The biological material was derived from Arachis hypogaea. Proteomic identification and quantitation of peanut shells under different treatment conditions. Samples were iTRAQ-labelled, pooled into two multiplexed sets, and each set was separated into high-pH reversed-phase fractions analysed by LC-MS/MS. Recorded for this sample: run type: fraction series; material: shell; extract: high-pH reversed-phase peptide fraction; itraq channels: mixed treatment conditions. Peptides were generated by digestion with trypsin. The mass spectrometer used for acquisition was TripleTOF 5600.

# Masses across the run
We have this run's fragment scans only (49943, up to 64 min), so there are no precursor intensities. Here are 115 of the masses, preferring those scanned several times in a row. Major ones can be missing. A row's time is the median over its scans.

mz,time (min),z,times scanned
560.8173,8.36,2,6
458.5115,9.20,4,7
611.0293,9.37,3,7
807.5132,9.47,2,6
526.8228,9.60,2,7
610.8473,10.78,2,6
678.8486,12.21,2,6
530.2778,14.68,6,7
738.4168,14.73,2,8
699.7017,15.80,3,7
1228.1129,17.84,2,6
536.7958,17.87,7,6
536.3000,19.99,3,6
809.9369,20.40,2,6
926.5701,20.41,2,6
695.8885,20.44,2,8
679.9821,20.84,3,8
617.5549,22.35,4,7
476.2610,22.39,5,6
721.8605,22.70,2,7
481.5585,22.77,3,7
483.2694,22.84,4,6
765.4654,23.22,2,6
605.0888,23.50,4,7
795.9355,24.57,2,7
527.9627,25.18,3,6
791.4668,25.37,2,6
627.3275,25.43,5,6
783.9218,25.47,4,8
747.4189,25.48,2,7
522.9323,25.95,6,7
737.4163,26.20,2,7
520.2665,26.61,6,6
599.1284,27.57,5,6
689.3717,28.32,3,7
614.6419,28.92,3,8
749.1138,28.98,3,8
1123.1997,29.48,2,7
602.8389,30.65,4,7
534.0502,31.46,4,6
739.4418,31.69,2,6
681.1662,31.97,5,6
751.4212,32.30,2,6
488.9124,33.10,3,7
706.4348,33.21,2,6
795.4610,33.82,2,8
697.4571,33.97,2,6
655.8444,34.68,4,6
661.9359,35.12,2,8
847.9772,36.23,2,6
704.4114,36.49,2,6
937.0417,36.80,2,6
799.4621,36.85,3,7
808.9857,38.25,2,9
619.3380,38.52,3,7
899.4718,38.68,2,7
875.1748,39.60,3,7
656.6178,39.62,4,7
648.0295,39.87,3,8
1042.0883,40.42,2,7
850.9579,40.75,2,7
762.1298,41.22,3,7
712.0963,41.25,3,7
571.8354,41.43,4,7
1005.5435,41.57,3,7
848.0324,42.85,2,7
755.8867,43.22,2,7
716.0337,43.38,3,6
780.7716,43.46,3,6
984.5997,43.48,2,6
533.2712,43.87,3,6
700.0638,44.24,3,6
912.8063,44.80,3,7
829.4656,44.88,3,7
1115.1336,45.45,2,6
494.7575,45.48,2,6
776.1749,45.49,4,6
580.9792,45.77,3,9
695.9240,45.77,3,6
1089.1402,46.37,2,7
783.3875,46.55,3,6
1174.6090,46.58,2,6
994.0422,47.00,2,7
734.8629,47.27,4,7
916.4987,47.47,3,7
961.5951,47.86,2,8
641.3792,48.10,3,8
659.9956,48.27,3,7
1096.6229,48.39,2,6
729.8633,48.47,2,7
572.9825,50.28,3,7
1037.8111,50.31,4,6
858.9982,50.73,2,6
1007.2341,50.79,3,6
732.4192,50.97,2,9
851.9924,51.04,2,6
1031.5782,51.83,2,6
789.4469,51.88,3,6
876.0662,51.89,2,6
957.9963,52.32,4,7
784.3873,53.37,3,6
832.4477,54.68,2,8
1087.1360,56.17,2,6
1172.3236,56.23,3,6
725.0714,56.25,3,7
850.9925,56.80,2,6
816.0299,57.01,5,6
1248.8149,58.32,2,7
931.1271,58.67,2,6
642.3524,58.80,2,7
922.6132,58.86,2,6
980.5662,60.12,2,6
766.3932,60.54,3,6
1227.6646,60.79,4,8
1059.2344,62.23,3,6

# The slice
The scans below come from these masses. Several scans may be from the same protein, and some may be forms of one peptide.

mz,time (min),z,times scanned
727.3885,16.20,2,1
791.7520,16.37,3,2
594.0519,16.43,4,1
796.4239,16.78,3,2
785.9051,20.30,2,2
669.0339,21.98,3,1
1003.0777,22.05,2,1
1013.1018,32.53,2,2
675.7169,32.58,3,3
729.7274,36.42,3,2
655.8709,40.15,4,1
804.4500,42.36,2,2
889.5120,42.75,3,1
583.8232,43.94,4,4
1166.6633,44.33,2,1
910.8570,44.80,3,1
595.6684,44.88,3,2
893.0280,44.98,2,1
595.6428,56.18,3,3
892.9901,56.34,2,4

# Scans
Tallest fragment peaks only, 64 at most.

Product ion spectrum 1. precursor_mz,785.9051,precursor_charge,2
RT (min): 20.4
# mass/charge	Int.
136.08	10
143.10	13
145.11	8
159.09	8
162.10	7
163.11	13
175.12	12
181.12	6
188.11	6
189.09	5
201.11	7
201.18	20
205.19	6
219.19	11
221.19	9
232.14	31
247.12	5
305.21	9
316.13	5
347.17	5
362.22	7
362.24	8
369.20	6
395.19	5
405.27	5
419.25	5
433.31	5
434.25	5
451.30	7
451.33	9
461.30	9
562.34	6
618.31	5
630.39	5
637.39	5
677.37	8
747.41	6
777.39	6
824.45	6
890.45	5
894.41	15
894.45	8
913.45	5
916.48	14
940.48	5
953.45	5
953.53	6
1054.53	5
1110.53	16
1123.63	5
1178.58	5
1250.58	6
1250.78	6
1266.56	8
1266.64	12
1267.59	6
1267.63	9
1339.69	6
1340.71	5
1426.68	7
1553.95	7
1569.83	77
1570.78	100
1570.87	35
Rank 1: [iTRAQ8plex]-GVTDFELGTDGR
Match probability: 0.99
Other candidates: nothing close
Source protein: DUF538 family protein (Ahy_A02g009149, A0A445EFX4)
Labelled peaks:
* 232.14 = y(2)
* 305.21 = cleaved tag
* 362.24 = b(1)
* 433.31 = a(2)
* 461.30 = b(2)
* 562.34 = b(3)
* 618.31 = y(6)
* 677.37 = b(4)
* 777.39 = prec-NH3 2+
* 824.45 = b(5)
* 1110.53 = y(10)
* 1339.69 = b(10)

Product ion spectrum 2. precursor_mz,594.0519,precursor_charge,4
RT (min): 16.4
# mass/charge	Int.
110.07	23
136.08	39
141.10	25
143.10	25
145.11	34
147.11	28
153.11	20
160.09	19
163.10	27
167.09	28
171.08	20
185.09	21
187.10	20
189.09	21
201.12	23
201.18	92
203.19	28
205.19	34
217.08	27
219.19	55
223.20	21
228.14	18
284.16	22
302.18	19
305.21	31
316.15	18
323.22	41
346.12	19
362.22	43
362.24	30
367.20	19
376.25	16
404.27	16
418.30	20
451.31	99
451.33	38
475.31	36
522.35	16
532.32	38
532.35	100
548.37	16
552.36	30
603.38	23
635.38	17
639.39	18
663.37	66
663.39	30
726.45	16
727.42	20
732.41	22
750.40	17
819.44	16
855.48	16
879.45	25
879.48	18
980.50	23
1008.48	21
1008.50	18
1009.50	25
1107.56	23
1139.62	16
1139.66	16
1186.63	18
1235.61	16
Rank 1: [iTRAQ8plex]-GLGMSEEVQPSVESSTK[iTRAQ8plex]
Match probability: 0.99
Other candidates: nothing close
Source protein: a variant or close relative of C2H2-type domain-containing protein (Ahy_A07g033220, A0A445C8I5)
Labelled peaks:
* 284.16 = int. PSV
* 316.15 = int. SVE
* 346.12 = int. SEE
* 451.31 = y(1)
* 475.31 = b(2)
* 532.35 = b(3)
* 552.36 = y(2)
* 639.39 = y(3)
* 663.37 = b(4)
* 732.41 = b(5)-H2O
* 750.40 = b(5)
* 855.48 = y(5)
* 879.45 = b(6)
* 980.50 = a(7)
* 1008.50 = b(7)
* 1107.56 = b(8)
* 1235.61 = b(9)

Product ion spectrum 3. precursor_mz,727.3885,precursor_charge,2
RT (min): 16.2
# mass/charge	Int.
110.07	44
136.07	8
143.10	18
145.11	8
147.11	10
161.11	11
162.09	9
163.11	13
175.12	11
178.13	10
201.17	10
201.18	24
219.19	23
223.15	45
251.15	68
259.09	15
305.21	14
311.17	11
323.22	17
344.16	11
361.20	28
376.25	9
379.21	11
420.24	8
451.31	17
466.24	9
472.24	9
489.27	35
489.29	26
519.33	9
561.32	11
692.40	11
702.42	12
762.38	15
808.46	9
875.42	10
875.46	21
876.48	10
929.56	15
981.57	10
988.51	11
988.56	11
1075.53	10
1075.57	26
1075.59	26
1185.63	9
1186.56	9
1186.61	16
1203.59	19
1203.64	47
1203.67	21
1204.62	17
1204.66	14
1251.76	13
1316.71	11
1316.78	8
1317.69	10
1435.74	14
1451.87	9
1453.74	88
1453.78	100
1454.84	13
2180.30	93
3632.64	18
Rank 1: HLQSILSADGGLSR
Match probability: 0.99
Other candidates: nothing close
Source protein: glycine--tRNA ligase (Ahy_A04g017085, A0A445D9W9)
Labelled peaks:
* 110.07 = imm(H)
* 175.12 = y(1)
* 223.15 = a(2)
* 251.15 = b(2)
* 361.20 = b(3)-H2O
* 379.21 = b(3)
* 466.24 = b(4)
* 489.27 = y(5)
* 561.32 = b(5)-H2O
* 692.40 = b(6)
* 762.38 = y(8)
* 875.46 = y(9)
* 988.56 = y(10)
* 1075.57 = y(11)
* 1185.63 = y(12)-H2O
* 1186.61 = y(12)-NH3
* 1203.64 = y(12)
* 1316.71 = y(13)
* 1453.78 = prec

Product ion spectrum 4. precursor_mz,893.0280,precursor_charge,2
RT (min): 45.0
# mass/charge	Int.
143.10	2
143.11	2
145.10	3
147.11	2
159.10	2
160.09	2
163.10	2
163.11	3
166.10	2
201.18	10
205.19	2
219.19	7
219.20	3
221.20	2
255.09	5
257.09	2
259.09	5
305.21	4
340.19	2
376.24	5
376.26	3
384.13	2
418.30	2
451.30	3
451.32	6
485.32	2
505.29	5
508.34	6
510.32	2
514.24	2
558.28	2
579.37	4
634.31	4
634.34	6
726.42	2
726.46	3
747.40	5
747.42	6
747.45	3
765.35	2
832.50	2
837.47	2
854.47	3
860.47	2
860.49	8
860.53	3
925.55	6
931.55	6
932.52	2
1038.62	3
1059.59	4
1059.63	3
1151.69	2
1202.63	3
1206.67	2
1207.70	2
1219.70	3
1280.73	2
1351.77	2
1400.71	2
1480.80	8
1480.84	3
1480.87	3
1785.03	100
Rank 1: [iTRAQ8plex]-AEELLAQFAGK[iTRAQ8plex]
Match probability: 0.99
Other candidates: nothing close
Source protein: Signal recognition particle subunit SRP72 (Ahy_B03g061840, A0A444ZS74)
Labelled peaks:
* 305.21 = cleaved tag
* 376.24 = b(1)
* 451.32 = y(1)
* 505.29 = b(2)
* 508.34 = y(2)
* 579.37 = y(3)
* 634.34 = b(3)
* 726.46 = y(4)
* 747.42 = b(4)
* 832.50 = a(5)
* 837.47 = y(5)-NH3
* 860.49 = b(5)
* 925.55 = y(6)
* 931.55 = b(6)
* 1038.62 = y(7)
* 1059.59 = b(7)
* 1151.69 = y(8)
* 1206.67 = b(8)
* 1280.73 = y(9)
* 1785.03 = prec

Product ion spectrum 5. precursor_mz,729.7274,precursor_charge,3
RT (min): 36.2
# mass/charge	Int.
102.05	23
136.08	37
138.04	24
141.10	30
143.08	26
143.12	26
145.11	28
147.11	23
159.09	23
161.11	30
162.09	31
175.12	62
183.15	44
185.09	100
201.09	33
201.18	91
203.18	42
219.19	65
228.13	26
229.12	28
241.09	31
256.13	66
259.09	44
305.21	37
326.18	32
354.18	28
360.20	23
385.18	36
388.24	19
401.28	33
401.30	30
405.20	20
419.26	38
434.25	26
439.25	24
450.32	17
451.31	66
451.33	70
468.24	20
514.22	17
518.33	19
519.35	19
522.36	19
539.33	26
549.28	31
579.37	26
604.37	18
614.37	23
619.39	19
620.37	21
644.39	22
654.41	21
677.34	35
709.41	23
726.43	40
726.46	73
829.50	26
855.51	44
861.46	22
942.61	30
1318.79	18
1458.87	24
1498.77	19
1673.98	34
Rank 1: [Acetyl]-AAAEEESAVK[iTRAQ8plex]EPLDLIR
Match probability: 0.90
Other candidates: nothing close
Source protein: Sm domain-containing protein (Ahy_A05g021849, A0A444YX81)
Labelled peaks:
* 175.12 = y(1)
* 185.09 = b(2)
* 228.13 = a(3)
* 256.13 = b(3)
* 514.22 = b(5)
* 644.39 = y(8) 2+
* 709.41 = y(6)-NH3
* 726.46 = y(6)
* 855.51 = y(7)
* 1673.98 = y(12)

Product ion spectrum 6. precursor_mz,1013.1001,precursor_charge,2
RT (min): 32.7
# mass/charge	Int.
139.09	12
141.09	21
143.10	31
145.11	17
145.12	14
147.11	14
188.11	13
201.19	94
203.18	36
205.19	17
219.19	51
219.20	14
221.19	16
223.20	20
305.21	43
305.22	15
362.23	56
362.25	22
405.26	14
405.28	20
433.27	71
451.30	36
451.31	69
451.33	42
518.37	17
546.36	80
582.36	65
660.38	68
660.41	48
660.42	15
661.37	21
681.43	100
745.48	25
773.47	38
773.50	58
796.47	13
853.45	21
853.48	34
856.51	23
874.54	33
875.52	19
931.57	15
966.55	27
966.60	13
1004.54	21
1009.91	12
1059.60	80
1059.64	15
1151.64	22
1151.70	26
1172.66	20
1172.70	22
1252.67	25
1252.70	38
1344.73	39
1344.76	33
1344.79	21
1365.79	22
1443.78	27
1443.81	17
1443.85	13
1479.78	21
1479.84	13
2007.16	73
Rank 1: [iTRAQ8plex]-GALNLTGQLGDVMK[iTRAQ8plex]
Match probability: 0.99
Other candidates: nothing close
Source protein: Lon protease homolog, mitochondrial (Ahy_B09g096340, A0A444XK44)
Labelled peaks:
* 362.23 = b(1)
* 433.27 = b(2)
* 451.31 = y(1)
* 546.36 = b(3)
* 582.36 = y(2)
* 660.41 = b(4)
* 681.43 = y(3)
* 773.47 = b(5)
* 853.48 = y(5)
* 856.51 = b(6)-H2O
* 874.54 = b(6)
* 966.55 = y(6)
* 1059.60 = b(8)
* 1151.64 = y(8)
* 1172.70 = b(9)
* 1252.70 = y(9)
* 1344.73 = b(11)
* 1365.79 = y(10)
* 1443.81 = b(12)
* 1479.84 = y(11)

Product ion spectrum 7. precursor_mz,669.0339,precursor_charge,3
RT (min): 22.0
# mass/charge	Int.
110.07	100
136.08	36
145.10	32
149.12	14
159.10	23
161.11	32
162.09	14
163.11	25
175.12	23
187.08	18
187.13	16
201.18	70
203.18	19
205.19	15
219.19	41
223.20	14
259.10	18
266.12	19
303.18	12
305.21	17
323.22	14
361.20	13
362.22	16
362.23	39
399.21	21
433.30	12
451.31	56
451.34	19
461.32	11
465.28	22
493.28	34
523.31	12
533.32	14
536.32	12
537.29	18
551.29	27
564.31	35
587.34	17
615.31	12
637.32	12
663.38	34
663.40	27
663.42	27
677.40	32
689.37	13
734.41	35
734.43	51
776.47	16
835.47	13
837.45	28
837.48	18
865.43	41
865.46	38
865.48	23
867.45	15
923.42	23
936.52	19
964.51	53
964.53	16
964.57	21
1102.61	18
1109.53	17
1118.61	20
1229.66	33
Rank 1: [iTRAQ8plex]-GMALGMVHQLPDK[iTRAQ8plex]
Match probability: 0.99
Other candidates: nothing close
Source protein: C2H2-type domain-containing protein (Ahy_A07g033220, A0A445C8I5)
Labelled peaks:
* 110.07 = imm(H)
* 305.21 = cleaved tag
* 362.23 = b(1)
* 451.31 = y(1)
* 465.28 = a(2)
* 493.28 = b(2)
* 536.32 = a(3)
* 551.29 = b(8) 2+
* 564.31 = b(3)
* 663.38 = prec-NH3 3+
* 663.40 = y(3)
* 677.40 = b(4)
* 734.41 = b(5)
* 776.47 = y(4)
* 865.46 = b(6)
* 964.53 = b(7)
* 1229.66 = b(9)

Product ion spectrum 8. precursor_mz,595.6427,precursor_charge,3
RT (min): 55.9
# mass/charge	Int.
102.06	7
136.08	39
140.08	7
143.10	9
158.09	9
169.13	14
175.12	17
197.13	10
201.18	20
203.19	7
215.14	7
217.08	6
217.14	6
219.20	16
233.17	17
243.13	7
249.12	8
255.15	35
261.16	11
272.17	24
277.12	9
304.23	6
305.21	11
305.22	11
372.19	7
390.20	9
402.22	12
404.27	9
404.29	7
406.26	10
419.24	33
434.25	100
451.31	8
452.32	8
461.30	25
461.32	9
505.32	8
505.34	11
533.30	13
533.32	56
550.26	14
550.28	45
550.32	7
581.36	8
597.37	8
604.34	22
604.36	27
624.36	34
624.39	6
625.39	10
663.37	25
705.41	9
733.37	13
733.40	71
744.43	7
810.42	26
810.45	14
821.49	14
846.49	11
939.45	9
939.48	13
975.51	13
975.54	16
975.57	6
Rank 1: [iTRAQ8plex]-EVAELEFLMFPR
Match probability: 0.99
Other candidates: nothing close
Source protein: glycine--tRNA ligase (Ahy_A04g017085, A0A445D9W9)
Labelled peaks:
* 158.09 = y(1)-NH3
* 175.12 = y(1)
* 233.17 = int. FL-CO
* 255.15 = y(2)-NH3
* 261.16 = int. FL
* 272.17 = y(2)
* 402.22 = y(3)-NH3
* 406.26 = a(1)
* 419.24 = y(3)
* 434.25 = b(1)
* 533.32 = b(2)
* 550.28 = y(4)
* 604.36 = b(3)
* 663.37 = y(5)
* 705.41 = a(4)
* 733.40 = b(4)
* 810.45 = y(6)
* 846.49 = b(5)
* 939.48 = y(7)
* 975.54 = b(6)

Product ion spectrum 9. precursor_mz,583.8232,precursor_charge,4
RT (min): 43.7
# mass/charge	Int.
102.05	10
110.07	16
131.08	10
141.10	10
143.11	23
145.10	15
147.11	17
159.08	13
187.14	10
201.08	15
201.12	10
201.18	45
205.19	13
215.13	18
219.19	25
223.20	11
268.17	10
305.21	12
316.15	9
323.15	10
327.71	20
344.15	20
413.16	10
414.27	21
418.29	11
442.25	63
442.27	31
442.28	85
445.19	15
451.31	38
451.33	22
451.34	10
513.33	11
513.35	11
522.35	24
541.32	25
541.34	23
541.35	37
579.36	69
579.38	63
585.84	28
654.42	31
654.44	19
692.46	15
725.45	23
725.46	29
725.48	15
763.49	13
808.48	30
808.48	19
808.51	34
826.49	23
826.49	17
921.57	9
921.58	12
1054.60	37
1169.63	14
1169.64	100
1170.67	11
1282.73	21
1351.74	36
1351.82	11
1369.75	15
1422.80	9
Rank 1: [iTRAQ8plex]-HVLATLDDLSAEALGAK[iTRAQ8plex]
Match probability: 0.99
Other candidates: nothing close
Source protein: glycine--tRNA ligase (Ahy_A04g017085, A0A445D9W9)
Labelled peaks:
* 102.05 = imm(E)
* 110.07 = imm(H)
* 305.21 = cleaved tag
* 327.71 = b(3) 2+
* 414.27 = a(1)
* 442.27 = b(1)
* 445.19 = int. TLDD
* 451.31 = y(1)
* 513.35 = a(2)
* 522.35 = y(2)
* 541.34 = b(2)
* 579.38 = y(3)
* 654.42 = b(3)
* 692.46 = y(4)
* 725.46 = b(4)
* 763.49 = y(5)
* 808.51 = b(5)-H2O
* 826.49 = b(5)
* 921.58 = b(6)-H2O
* 1054.60 = b(7)
* 1169.64 = b(8)
* 1282.73 = b(9)
* 1351.74 = b(10)-H2O
* 1369.75 = b(10)
* 1422.80 = b(11)-H2O

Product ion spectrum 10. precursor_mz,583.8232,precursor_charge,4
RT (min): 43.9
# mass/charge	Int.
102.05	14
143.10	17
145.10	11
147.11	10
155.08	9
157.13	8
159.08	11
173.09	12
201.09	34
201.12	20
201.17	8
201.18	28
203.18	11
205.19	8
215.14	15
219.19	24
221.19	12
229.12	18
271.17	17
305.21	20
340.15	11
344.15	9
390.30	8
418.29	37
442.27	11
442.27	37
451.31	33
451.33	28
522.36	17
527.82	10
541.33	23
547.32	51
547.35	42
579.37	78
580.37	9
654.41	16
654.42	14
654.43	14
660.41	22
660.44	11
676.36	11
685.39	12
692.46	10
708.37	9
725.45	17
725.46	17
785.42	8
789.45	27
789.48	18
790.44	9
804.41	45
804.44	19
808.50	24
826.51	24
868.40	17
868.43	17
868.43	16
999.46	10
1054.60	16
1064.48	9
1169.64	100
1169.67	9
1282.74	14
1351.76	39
The same precursor as scan 9 and at about the same time. The peaks in common include that scan's b(4), b(5), b(8), b(9), y(1), y(2), y(3) and y(4).
Rank 1: [iTRAQ8plex]-HVLATLDDLSAEALGAK[iTRAQ8plex]
Match probability: 0.99
Other candidates: nothing close
Source protein: glycine--tRNA ligase (Ahy_A04g017085, A0A445D9W9)
Labelled peaks:
* 102.05 = imm(E)
* 271.17 = b(2) 2+
* 305.21 = cleaved tag
* 442.27 = b(1)
* 451.31 = y(1)
* 522.36 = y(2)
* 527.82 = b(7) 2+
* 541.33 = b(2)
* 579.37 = y(3)
* 654.42 = b(3)
* 685.39 = b(10) 2+
* 692.46 = y(4)
* 725.46 = b(4)
* 785.42 = b(12) 2+
* 804.44 = y(13) 2+
* 808.50 = b(5)-H2O
* 826.51 = b(5)
* 1169.64 = b(8)
* 1282.74 = b(9)
* 1351.76 = b(10)-H2O

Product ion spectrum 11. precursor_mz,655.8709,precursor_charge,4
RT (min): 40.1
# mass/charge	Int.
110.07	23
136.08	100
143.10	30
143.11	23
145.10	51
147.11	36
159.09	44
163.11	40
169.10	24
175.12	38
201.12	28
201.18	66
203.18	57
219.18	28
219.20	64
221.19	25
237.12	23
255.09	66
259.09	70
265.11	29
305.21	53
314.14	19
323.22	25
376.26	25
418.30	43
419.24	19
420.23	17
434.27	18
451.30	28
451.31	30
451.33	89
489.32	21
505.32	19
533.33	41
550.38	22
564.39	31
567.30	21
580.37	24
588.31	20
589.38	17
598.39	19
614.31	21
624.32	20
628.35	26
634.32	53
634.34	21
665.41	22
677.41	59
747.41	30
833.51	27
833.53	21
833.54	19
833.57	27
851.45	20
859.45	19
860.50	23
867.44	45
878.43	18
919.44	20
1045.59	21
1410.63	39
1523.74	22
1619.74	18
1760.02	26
Rank 1: [iTRAQ8plex]-AEELLGQFVGK[iTRAQ8plex]YPEK[iTRAQ8plex]
Match probability: 0.95
Other candidates: nothing close
Source protein: a variant or close relative of Signal recognition particle subunit SRP72 (Ahy_B03g061840, A0A444ZS74)
Labelled peaks:
* 136.08 = imm(Y)
* 376.26 = b(1)
* 451.31 = y(1)
* 580.37 = y(2)
* 634.34 = b(3)
* 665.41 = y(6) 2+
* 677.41 = y(3)
* 747.41 = b(4)
* 860.50 = b(5)
* 1045.59 = b(7)

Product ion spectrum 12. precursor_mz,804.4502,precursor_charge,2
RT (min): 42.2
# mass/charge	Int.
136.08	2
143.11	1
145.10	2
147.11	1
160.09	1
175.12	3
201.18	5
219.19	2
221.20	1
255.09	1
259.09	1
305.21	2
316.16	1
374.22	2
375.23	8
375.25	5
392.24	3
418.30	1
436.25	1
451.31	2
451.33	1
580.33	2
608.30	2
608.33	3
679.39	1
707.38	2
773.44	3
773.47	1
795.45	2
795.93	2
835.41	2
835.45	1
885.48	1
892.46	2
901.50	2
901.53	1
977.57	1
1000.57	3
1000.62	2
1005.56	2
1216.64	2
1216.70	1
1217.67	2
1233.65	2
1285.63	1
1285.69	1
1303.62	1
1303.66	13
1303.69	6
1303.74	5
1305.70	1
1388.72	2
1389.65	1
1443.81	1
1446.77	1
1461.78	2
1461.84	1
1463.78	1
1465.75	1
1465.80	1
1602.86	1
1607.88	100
Rank 1: [iTRAQ8plex]-SSEVQGLLDSLR
Match probability: 0.99
Other candidates: nothing close
Source protein: Signal recognition particle subunit SRP72 (Ahy_B03g061840, A0A444ZS74)
Labelled peaks:
* 175.12 = y(1)
* 305.21 = cleaved tag
* 375.23 = y(3)
* 392.24 = b(1)
* 580.33 = a(3)
* 608.33 = b(3)
* 707.38 = b(4)
* 773.44 = y(7)
* 795.45 = prec-H2O 2+
* 795.93 = prec-NH3 2+
* 835.45 = b(5)
* 892.46 = b(6)
* 901.50 = y(8)
* 1000.57 = y(9)
* 1005.56 = b(7)
* 1216.64 = y(11)
* 1233.65 = b(9)
* 1303.66 = b(10)-NH3
* 1607.88 = prec

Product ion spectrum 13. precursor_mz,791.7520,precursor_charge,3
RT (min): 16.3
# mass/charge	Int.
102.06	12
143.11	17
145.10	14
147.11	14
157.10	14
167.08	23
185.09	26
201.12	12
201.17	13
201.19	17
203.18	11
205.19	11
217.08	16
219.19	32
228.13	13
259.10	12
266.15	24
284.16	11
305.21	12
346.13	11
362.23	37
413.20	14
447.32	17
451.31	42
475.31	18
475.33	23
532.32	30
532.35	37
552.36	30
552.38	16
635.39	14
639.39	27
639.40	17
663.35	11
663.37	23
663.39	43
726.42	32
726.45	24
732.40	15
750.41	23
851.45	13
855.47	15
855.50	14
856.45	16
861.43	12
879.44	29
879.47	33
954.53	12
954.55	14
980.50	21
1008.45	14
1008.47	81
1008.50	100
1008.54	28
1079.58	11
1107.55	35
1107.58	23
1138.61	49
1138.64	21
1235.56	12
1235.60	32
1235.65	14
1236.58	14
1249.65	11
Same neutral mass as scan 2, in a different charge state and at about the same time. Recurring here: scan 2's b(6), b(7), b(8), b(9), y(1), y(2), y(3) and y(5).
Rank 1: [iTRAQ8plex]-GLGMSEEVQPSVESSTK[iTRAQ8plex]
Match probability: 0.99
Other candidates: nothing close
Source protein: a variant or close relative of C2H2-type domain-containing protein (Ahy_A07g033220, A0A445C8I5)
Labelled peaks:
* 362.23 = b(1)
* 447.32 = a(2)
* 451.31 = y(1)
* 475.31 = b(2)
* 552.36 = y(2)
* 639.40 = y(3)
* 663.37 = b(4)
* 726.42 = y(4)
* 732.40 = b(5)-H2O
* 750.41 = b(5)
* 851.45 = a(6)
* 855.47 = y(5)
* 861.43 = b(6)-H2O
* 879.47 = b(6)
* 954.53 = y(6)
* 1008.50 = b(7)
* 1107.55 = b(8)
* 1138.61 = y(8)
* 1235.60 = b(9)
* 1249.65 = y(9)-NH3

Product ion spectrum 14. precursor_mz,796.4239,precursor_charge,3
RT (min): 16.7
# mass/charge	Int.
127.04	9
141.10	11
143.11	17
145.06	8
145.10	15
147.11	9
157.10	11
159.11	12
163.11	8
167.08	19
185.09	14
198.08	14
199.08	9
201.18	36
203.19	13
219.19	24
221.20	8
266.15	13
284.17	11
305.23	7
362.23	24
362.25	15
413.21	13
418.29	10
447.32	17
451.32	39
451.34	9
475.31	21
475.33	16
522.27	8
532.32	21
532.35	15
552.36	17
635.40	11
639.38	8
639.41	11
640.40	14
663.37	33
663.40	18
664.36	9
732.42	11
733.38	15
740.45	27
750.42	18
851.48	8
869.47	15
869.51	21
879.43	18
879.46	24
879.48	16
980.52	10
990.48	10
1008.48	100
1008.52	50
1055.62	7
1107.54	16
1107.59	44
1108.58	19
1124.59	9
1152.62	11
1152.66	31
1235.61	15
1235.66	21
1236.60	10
Rank 1: [iTRAQ8plex]-GLGMSEEVQPSVETSTK[iTRAQ8plex]
Match probability: 0.99
Other candidates: nothing close
Source protein: C2H2-type domain-containing protein (Ahy_A07g033220, A0A445C8I5)
Labelled peaks:
* 362.23 = b(1)
* 447.32 = a(2)
* 451.32 = y(1)
* 475.31 = b(2)
* 552.36 = y(2)
* 639.41 = y(3)
* 663.37 = b(4)
* 732.42 = b(5)-H2O
* 740.45 = y(4)
* 750.42 = b(5)
* 851.48 = y(5)-H2O
* 869.47 = y(5)
* 879.46 = b(6)
* 990.48 = b(7)-H2O
* 1008.48 = b(7)
* 1107.54 = b(8)
* 1152.66 = y(8)
* 1235.61 = b(9)

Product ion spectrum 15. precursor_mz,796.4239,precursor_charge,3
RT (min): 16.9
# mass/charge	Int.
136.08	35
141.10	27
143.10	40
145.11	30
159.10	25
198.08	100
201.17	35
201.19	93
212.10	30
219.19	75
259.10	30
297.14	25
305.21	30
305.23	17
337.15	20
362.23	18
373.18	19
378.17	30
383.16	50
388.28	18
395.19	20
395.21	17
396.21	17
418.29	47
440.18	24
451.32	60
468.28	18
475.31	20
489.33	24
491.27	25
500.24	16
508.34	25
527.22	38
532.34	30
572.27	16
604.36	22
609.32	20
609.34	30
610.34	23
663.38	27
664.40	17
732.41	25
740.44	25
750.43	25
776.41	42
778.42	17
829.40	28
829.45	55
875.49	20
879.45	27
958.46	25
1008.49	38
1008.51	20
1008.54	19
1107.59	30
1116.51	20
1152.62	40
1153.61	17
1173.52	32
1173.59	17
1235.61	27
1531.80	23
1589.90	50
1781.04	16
The same precursor as scan 14 and at about the same time. Recurring here: that scan's b(1), b(2), b(4), b(6), b(7), b(9), y(1) and y(4).
Rank 1: [iTRAQ8plex]-GLGMSEEVQPSVETSTK[iTRAQ8plex]
Match probability: 0.99
Other candidates: nothing close
Source protein: C2H2-type domain-containing protein (Ahy_A07g033220, A0A445C8I5)
Labelled peaks:
* 362.23 = b(1)
* 451.32 = y(1)
* 475.31 = b(2)
* 532.34 = b(3)
* 663.38 = b(4)
* 732.41 = b(5)-H2O
* 740.44 = y(4)
* 879.45 = b(6)
* 1008.49 = b(7)
* 1152.62 = y(8)
* 1235.61 = b(9)

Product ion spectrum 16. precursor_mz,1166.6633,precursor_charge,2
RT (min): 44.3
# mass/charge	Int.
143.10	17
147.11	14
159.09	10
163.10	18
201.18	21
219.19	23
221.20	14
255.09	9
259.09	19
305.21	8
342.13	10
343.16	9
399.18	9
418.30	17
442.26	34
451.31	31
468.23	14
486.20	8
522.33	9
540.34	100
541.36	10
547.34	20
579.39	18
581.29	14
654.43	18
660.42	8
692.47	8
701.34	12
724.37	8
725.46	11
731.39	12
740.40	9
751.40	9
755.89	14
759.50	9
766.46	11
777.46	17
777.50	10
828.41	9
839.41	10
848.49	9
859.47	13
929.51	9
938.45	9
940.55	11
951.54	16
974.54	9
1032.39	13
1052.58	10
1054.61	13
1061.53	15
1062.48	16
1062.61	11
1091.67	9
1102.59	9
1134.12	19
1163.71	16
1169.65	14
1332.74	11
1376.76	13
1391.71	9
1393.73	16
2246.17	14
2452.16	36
The same neutral mass as scan 9, in a different charge state. Recurring here: that scan's b(1), b(3), b(4), b(7), b(8), y(1), y(3) and y(4).
Rank 1: [iTRAQ8plex]-HVLATLDDLSAEALGAK[iTRAQ8plex]
Match probability: 0.99
Other candidates: nothing close
Source protein: glycine--tRNA ligase (Ahy_A04g017085, A0A445D9W9)
Labelled peaks:
* 442.26 = b(1)
* 451.31 = y(1)
* 579.39 = y(3)
* 654.43 = b(3)
* 692.47 = y(4)
* 725.46 = b(4)
* 1054.61 = b(7)
* 1163.71 = y(9)
* 1169.65 = b(8)
* 1393.73 = y(11)

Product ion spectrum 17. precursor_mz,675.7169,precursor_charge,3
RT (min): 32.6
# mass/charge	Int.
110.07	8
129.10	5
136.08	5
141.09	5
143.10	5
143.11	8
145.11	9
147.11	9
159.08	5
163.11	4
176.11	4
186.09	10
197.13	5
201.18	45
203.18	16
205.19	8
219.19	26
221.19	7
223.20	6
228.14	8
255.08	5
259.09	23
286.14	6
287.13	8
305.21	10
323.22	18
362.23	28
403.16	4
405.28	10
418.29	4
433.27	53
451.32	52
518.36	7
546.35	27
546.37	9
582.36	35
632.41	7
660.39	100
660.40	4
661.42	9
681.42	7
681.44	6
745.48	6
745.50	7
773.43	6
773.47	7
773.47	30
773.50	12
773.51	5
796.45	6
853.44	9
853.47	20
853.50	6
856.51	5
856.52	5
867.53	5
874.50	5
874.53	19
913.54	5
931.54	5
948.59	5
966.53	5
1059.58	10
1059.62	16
Same neutral mass as scan 6, at another charge and at about the same time. The peaks in common include scan 6's b(3), b(4), b(5), b(6), y(1), y(2), y(3) and y(5).
Rank 1: [iTRAQ8plex]-GALNLTGQLGDVMK[iTRAQ8plex]
Match probability: 0.99
Other candidates: nothing close
Source protein: Lon protease homolog, mitochondrial (Ahy_B09g096340, A0A444XK44)
Labelled peaks:
* 286.14 = int. LGD
* 287.13 = int. TGQ
* 305.21 = cleaved tag
* 362.23 = b(1)
* 405.28 = a(2)
* 433.27 = b(2)
* 451.32 = y(1)
* 518.36 = a(3)
* 546.35 = b(3)
* 582.36 = y(2)
* 660.40 = b(4)
* 681.42 = y(3)
* 773.47 = b(5)
* 796.45 = y(4)
* 853.47 = y(5)
* 856.52 = b(6)-H2O
* 874.53 = b(6)
* 913.54 = b(7)-H2O
* 931.54 = b(7)
* 1059.62 = b(8)

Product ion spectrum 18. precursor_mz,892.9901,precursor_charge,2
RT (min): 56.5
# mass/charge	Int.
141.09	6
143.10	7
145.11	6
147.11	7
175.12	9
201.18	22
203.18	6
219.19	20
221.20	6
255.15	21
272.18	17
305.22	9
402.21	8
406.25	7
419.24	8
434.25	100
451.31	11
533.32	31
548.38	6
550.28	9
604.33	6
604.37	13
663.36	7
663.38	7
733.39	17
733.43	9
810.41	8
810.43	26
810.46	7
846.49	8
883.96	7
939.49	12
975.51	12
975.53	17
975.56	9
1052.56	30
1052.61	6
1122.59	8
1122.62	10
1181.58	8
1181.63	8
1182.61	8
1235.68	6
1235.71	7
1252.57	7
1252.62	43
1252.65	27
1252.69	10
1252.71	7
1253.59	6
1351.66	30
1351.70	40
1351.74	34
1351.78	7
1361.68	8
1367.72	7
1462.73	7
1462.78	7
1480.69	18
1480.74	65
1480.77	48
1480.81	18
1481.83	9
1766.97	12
The same neutral mass as scan 8, at another charge. Shared peaks include scan 8's b(6), y(1), y(2), y(3), y(4), y(5), y(6) and y(7).
Rank 1: [iTRAQ8plex]-EVAELEFLMFPR
Match probability: 0.99
Other candidates: nothing close
Source protein: glycine--tRNA ligase (Ahy_A04g017085, A0A445D9W9)
Labelled peaks:
* 175.12 = y(1)
* 255.15 = y(2)-NH3
* 272.18 = y(2)
* 402.21 = y(3)-NH3
* 406.25 = a(1)
* 419.24 = y(3)
* 434.25 = b(1)
* 533.32 = b(2)
* 550.28 = y(4)
* 604.37 = b(3)
* 663.36 = y(5)
* 810.43 = y(6)
* 846.49 = b(5)
* 883.96 = prec-H2O 2+
* 939.49 = y(7)
* 975.53 = b(6)
* 1052.56 = y(8)
* 1122.59 = b(7)
* 1181.58 = y(9)
* 1235.68 = b(8)
* 1252.65 = y(10)
* 1351.70 = y(11)

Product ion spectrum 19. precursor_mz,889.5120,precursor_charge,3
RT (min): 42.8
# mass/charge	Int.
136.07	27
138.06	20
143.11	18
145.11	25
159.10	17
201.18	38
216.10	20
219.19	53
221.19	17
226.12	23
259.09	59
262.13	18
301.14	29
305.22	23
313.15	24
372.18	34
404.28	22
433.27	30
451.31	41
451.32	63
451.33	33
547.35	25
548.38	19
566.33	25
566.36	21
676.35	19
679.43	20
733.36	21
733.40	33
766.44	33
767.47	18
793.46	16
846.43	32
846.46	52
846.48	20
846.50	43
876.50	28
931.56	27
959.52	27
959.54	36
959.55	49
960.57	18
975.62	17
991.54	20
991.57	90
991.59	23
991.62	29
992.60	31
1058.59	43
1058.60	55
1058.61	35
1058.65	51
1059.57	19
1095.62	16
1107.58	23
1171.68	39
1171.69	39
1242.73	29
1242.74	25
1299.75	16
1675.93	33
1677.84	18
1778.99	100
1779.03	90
Rank 1: [iTRAQ8plex]-QNEGIIVIAATNFPQSLDK[iTRAQ8plex]
Match probability: 0.99
Other candidates: nothing close
Source protein: C2H2-type domain-containing protein (Ahy_A07g033220, A0A445C8I5)
Labelled peaks:
* 433.27 = b(1)
* 451.32 = y(1)
* 566.36 = y(2)
* 676.35 = b(3)
* 679.43 = y(3)
* 846.46 = b(5)
* 876.50 = y(5)-H2O
* 959.55 = b(6)
* 991.57 = y(6)
* 1058.61 = b(7)
* 1171.69 = b(8)
* 1242.74 = b(9)
* 1675.93 = b(13)

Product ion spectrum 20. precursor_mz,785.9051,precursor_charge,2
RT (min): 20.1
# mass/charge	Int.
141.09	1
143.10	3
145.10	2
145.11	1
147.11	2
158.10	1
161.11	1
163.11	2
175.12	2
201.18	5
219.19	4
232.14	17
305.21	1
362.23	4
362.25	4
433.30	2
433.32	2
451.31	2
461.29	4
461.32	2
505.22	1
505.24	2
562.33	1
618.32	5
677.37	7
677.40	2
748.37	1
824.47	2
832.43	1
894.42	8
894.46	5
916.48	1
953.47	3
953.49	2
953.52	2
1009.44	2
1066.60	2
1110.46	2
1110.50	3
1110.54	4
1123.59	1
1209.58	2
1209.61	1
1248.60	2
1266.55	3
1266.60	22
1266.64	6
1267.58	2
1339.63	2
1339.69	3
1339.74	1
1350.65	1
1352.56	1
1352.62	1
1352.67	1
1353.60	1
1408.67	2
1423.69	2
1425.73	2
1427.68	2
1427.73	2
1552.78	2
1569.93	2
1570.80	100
The same precursor as scan 1 and at about the same time. Shared peaks include that scan's b(2), b(4), b(10), y(2) and y(6).
Rank 1: [iTRAQ8plex]-GVTDFELGTDGR
Match probability: 0.99
Other candidates: nothing close
Source protein: DUF538 family protein (Ahy_A02g009149, A0A445EFX4)
Labelled peaks:
* 175.12 = y(1)
* 232.14 = y(2)
* 305.21 = cleaved tag
* 362.23 = b(1)
* 433.30 = a(2)
* 461.29 = b(2)
* 505.24 = y(5)
* 618.32 = y(6)
* 677.37 = b(4)
* 894.42 = y(8)
* 953.49 = b(6)
* 1110.50 = y(10)
* 1123.59 = b(8)
* 1209.58 = y(11)
* 1339.69 = b(10)
* 1570.80 = prec

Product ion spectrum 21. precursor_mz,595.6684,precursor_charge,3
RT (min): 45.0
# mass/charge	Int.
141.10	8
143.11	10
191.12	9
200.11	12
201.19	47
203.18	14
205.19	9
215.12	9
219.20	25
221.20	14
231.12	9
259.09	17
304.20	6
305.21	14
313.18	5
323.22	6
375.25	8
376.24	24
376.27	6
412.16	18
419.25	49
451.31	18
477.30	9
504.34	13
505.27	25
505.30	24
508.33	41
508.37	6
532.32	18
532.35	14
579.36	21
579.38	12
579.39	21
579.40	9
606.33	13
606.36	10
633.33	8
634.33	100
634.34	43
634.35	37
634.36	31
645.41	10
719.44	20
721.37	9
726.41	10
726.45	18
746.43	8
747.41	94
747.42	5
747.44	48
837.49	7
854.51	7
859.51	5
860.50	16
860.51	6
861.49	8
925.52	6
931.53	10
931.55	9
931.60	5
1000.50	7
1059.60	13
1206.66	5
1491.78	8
The same neutral mass as scan 4, at another charge and at about the same time. The peaks in common include that scan's b(5), b(6), b(7), b(8), y(1), y(2), y(3) and y(4).
Rank 1: [iTRAQ8plex]-AEELLAQFAGK[iTRAQ8plex]
Match probability: 0.99
Other candidates: nothing close
Source protein: Signal recognition particle subunit SRP72 (Ahy_B03g061840, A0A444ZS74)
Labelled peaks:
* 305.21 = cleaved tag
* 376.24 = b(1)
* 451.31 = y(1)
* 477.30 = a(2)
* 505.30 = b(2)
* 508.33 = y(2)
* 579.38 = y(3)
* 606.33 = a(3)
* 634.34 = b(3)
* 726.45 = y(4)
* 747.42 = b(4)
* 854.51 = y(5)
* 860.50 = b(5)
* 931.55 = b(6)
* 1059.60 = b(7)
* 1206.66 = b(8)

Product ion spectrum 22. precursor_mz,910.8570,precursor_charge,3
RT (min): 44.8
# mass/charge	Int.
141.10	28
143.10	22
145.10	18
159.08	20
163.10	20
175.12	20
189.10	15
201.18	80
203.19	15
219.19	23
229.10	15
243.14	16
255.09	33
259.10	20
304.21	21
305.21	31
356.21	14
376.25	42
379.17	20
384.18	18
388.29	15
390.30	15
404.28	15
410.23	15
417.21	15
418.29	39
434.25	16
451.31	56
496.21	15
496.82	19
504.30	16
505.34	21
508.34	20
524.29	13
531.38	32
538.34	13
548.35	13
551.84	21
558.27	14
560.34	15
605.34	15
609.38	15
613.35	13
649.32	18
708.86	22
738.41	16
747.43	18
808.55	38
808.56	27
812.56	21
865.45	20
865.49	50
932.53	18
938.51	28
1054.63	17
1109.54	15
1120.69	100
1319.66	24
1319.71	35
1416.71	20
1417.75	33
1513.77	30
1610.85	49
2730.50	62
Rank 1: [iTRAQ8plex]-AK[iTRAQ8plex]PSQPPPPLEDLFTTLDR
Match probability: 0.99
Other candidates: nothing close
Source protein: Signal recognition particle subunit SRP72 (Ahy_B03g061840, A0A444ZS74)
Labelled peaks:
* 376.25 = b(1)
* 496.82 = b(4) 2+
* 551.84 = b(5)-H2O 2+
* 609.38 = b(6) 2+
* 649.32 = int. PPPLED
* 708.86 = y(12) 2+
* 808.55 = b(2)
* 865.49 = y(7)
* 1109.54 = y(9)
* 1120.69 = b(5)
* 1319.71 = y(11)
* 1416.71 = y(12)
* 1513.77 = y(13)
* 1610.85 = y(14)

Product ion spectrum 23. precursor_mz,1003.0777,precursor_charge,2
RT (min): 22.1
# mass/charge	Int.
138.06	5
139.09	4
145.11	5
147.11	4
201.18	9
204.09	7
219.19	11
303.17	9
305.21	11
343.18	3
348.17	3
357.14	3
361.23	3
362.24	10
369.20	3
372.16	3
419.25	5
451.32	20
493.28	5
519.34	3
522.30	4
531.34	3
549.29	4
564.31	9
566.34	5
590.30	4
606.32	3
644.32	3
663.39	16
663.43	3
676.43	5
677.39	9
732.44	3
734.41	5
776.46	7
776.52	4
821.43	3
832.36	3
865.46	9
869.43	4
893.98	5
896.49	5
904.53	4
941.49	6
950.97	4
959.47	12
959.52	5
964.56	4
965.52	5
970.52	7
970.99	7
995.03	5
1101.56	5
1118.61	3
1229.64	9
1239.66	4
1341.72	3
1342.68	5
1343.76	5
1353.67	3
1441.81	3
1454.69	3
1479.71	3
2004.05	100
The same neutral mass as scan 7, in a different charge state and at about the same time. Recurring here: scan 7's b(2), b(3), b(4), b(5), b(6), b(9), y(1) and y(3).
Rank 1: [iTRAQ8plex]-GMALGMVHQLPDK[iTRAQ8plex]
Match probability: 0.99
Other candidates: nothing close
Source protein: C2H2-type domain-containing protein (Ahy_A07g033220, A0A445C8I5)
Labelled peaks:
* 362.24 = b(1)
* 451.32 = y(1)
* 493.28 = b(2)
* 564.31 = b(3)
* 566.34 = y(2)
* 606.32 = b(9)-H2O 2+
* 663.39 = y(3)
* 677.39 = b(4)
* 734.41 = b(5)
* 865.46 = b(6)
* 904.53 = y(5)
* 1229.64 = b(9)
* 1441.81 = y(10)

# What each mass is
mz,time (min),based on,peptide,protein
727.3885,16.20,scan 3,HLQSILSADGGLSR,glycine--tRNA ligase (A0A445D9W9)
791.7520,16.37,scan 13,[iTRAQ8plex]-GLGMSEEVQPSVESSTK[iTRAQ8plex],a variant or close relative of C2H2-type domain-containing protein (A0A445C8I5)
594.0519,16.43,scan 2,[iTRAQ8plex]-GLGMSEEVQPSVESSTK[iTRAQ8plex],a variant or close relative of C2H2-type domain-containing protein (A0A445C8I5)
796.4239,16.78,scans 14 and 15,[iTRAQ8plex]-GLGMSEEVQPSVETSTK[iTRAQ8plex],C2H2-type domain-containing protein (A0A445C8I5)
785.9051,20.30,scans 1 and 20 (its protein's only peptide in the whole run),[iTRAQ8plex]-GVTDFELGTDGR,DUF538 family protein (A0A445EFX4) (rests on one peptide)
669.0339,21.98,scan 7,[iTRAQ8plex]-GMALGMVHQLPDK[iTRAQ8plex],C2H2-type domain-containing protein (A0A445C8I5)
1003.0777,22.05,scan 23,[iTRAQ8plex]-GMALGMVHQLPDK[iTRAQ8plex],C2H2-type domain-containing protein (A0A445C8I5)
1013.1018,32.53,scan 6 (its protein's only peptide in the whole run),[iTRAQ8plex]-GALNLTGQLGDVMK[iTRAQ8plex],"Lon protease homolog, mitochondrial (A0A444XK44) (rests on one peptide)"
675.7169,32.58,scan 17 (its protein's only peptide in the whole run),[iTRAQ8plex]-GALNLTGQLGDVMK[iTRAQ8plex],"Lon protease homolog, mitochondrial (A0A444XK44) (rests on one peptide)"
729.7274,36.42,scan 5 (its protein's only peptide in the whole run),[Acetyl]-AAAEEESAVK[iTRAQ8plex]EPLDLIR,Sm domain-containing protein (A0A444YX81) (rests on one peptide)
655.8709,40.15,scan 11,[iTRAQ8plex]-AEELLGQFVGK[iTRAQ8plex]YPEK[iTRAQ8plex],a variant or close relative of Signal recognition particle subunit SRP72 (A0A444ZS74)
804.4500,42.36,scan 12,[iTRAQ8plex]-SSEVQGLLDSLR,Signal recognition particle subunit SRP72 (A0A444ZS74)
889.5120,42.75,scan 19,[iTRAQ8plex]-QNEGIIVIAATNFPQSLDK[iTRAQ8plex],C2H2-type domain-containing protein (A0A445C8I5)
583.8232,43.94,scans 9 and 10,[iTRAQ8plex]-HVLATLDDLSAEALGAK[iTRAQ8plex],glycine--tRNA ligase (A0A445D9W9)
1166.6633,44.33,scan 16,[iTRAQ8plex]-HVLATLDDLSAEALGAK[iTRAQ8plex],glycine--tRNA ligase (A0A445D9W9)
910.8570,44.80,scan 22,[iTRAQ8plex]-AK[iTRAQ8plex]PSQPPPPLEDLFTTLDR,Signal recognition particle subunit SRP72 (A0A444ZS74)
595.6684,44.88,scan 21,[iTRAQ8plex]-AEELLAQFAGK[iTRAQ8plex],Signal recognition particle subunit SRP72 (A0A444ZS74)
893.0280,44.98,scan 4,[iTRAQ8plex]-AEELLAQFAGK[iTRAQ8plex],Signal recognition particle subunit SRP72 (A0A444ZS74)
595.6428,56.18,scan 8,[iTRAQ8plex]-EVAELEFLMFPR,glycine--tRNA ligase (A0A445D9W9)
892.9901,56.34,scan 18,[iTRAQ8plex]-EVAELEFLMFPR,glycine--tRNA ligase (A0A445D9W9)

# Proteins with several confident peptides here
- Scans 2, 7, 13, 14, 15, 19 and 23: 4 peptides of C2H2-type domain-containing protein (Ahy_A07g033220, A0A445C8I5) or of its close relatives.
- Scans 3, 8, 9, 10, 16 and 18: 3 peptides of glycine--tRNA ligase (Ahy_A04g017085, A0A445D9W9). These scans cover residues 94-107, 232-248 and 358-369 of its 469 residues.
- Scans 4, 11, 12, 21 and 22: 4 peptides of Signal recognition particle subunit SRP72 (Ahy_B03g061840, A0A444ZS74) or of its close relatives.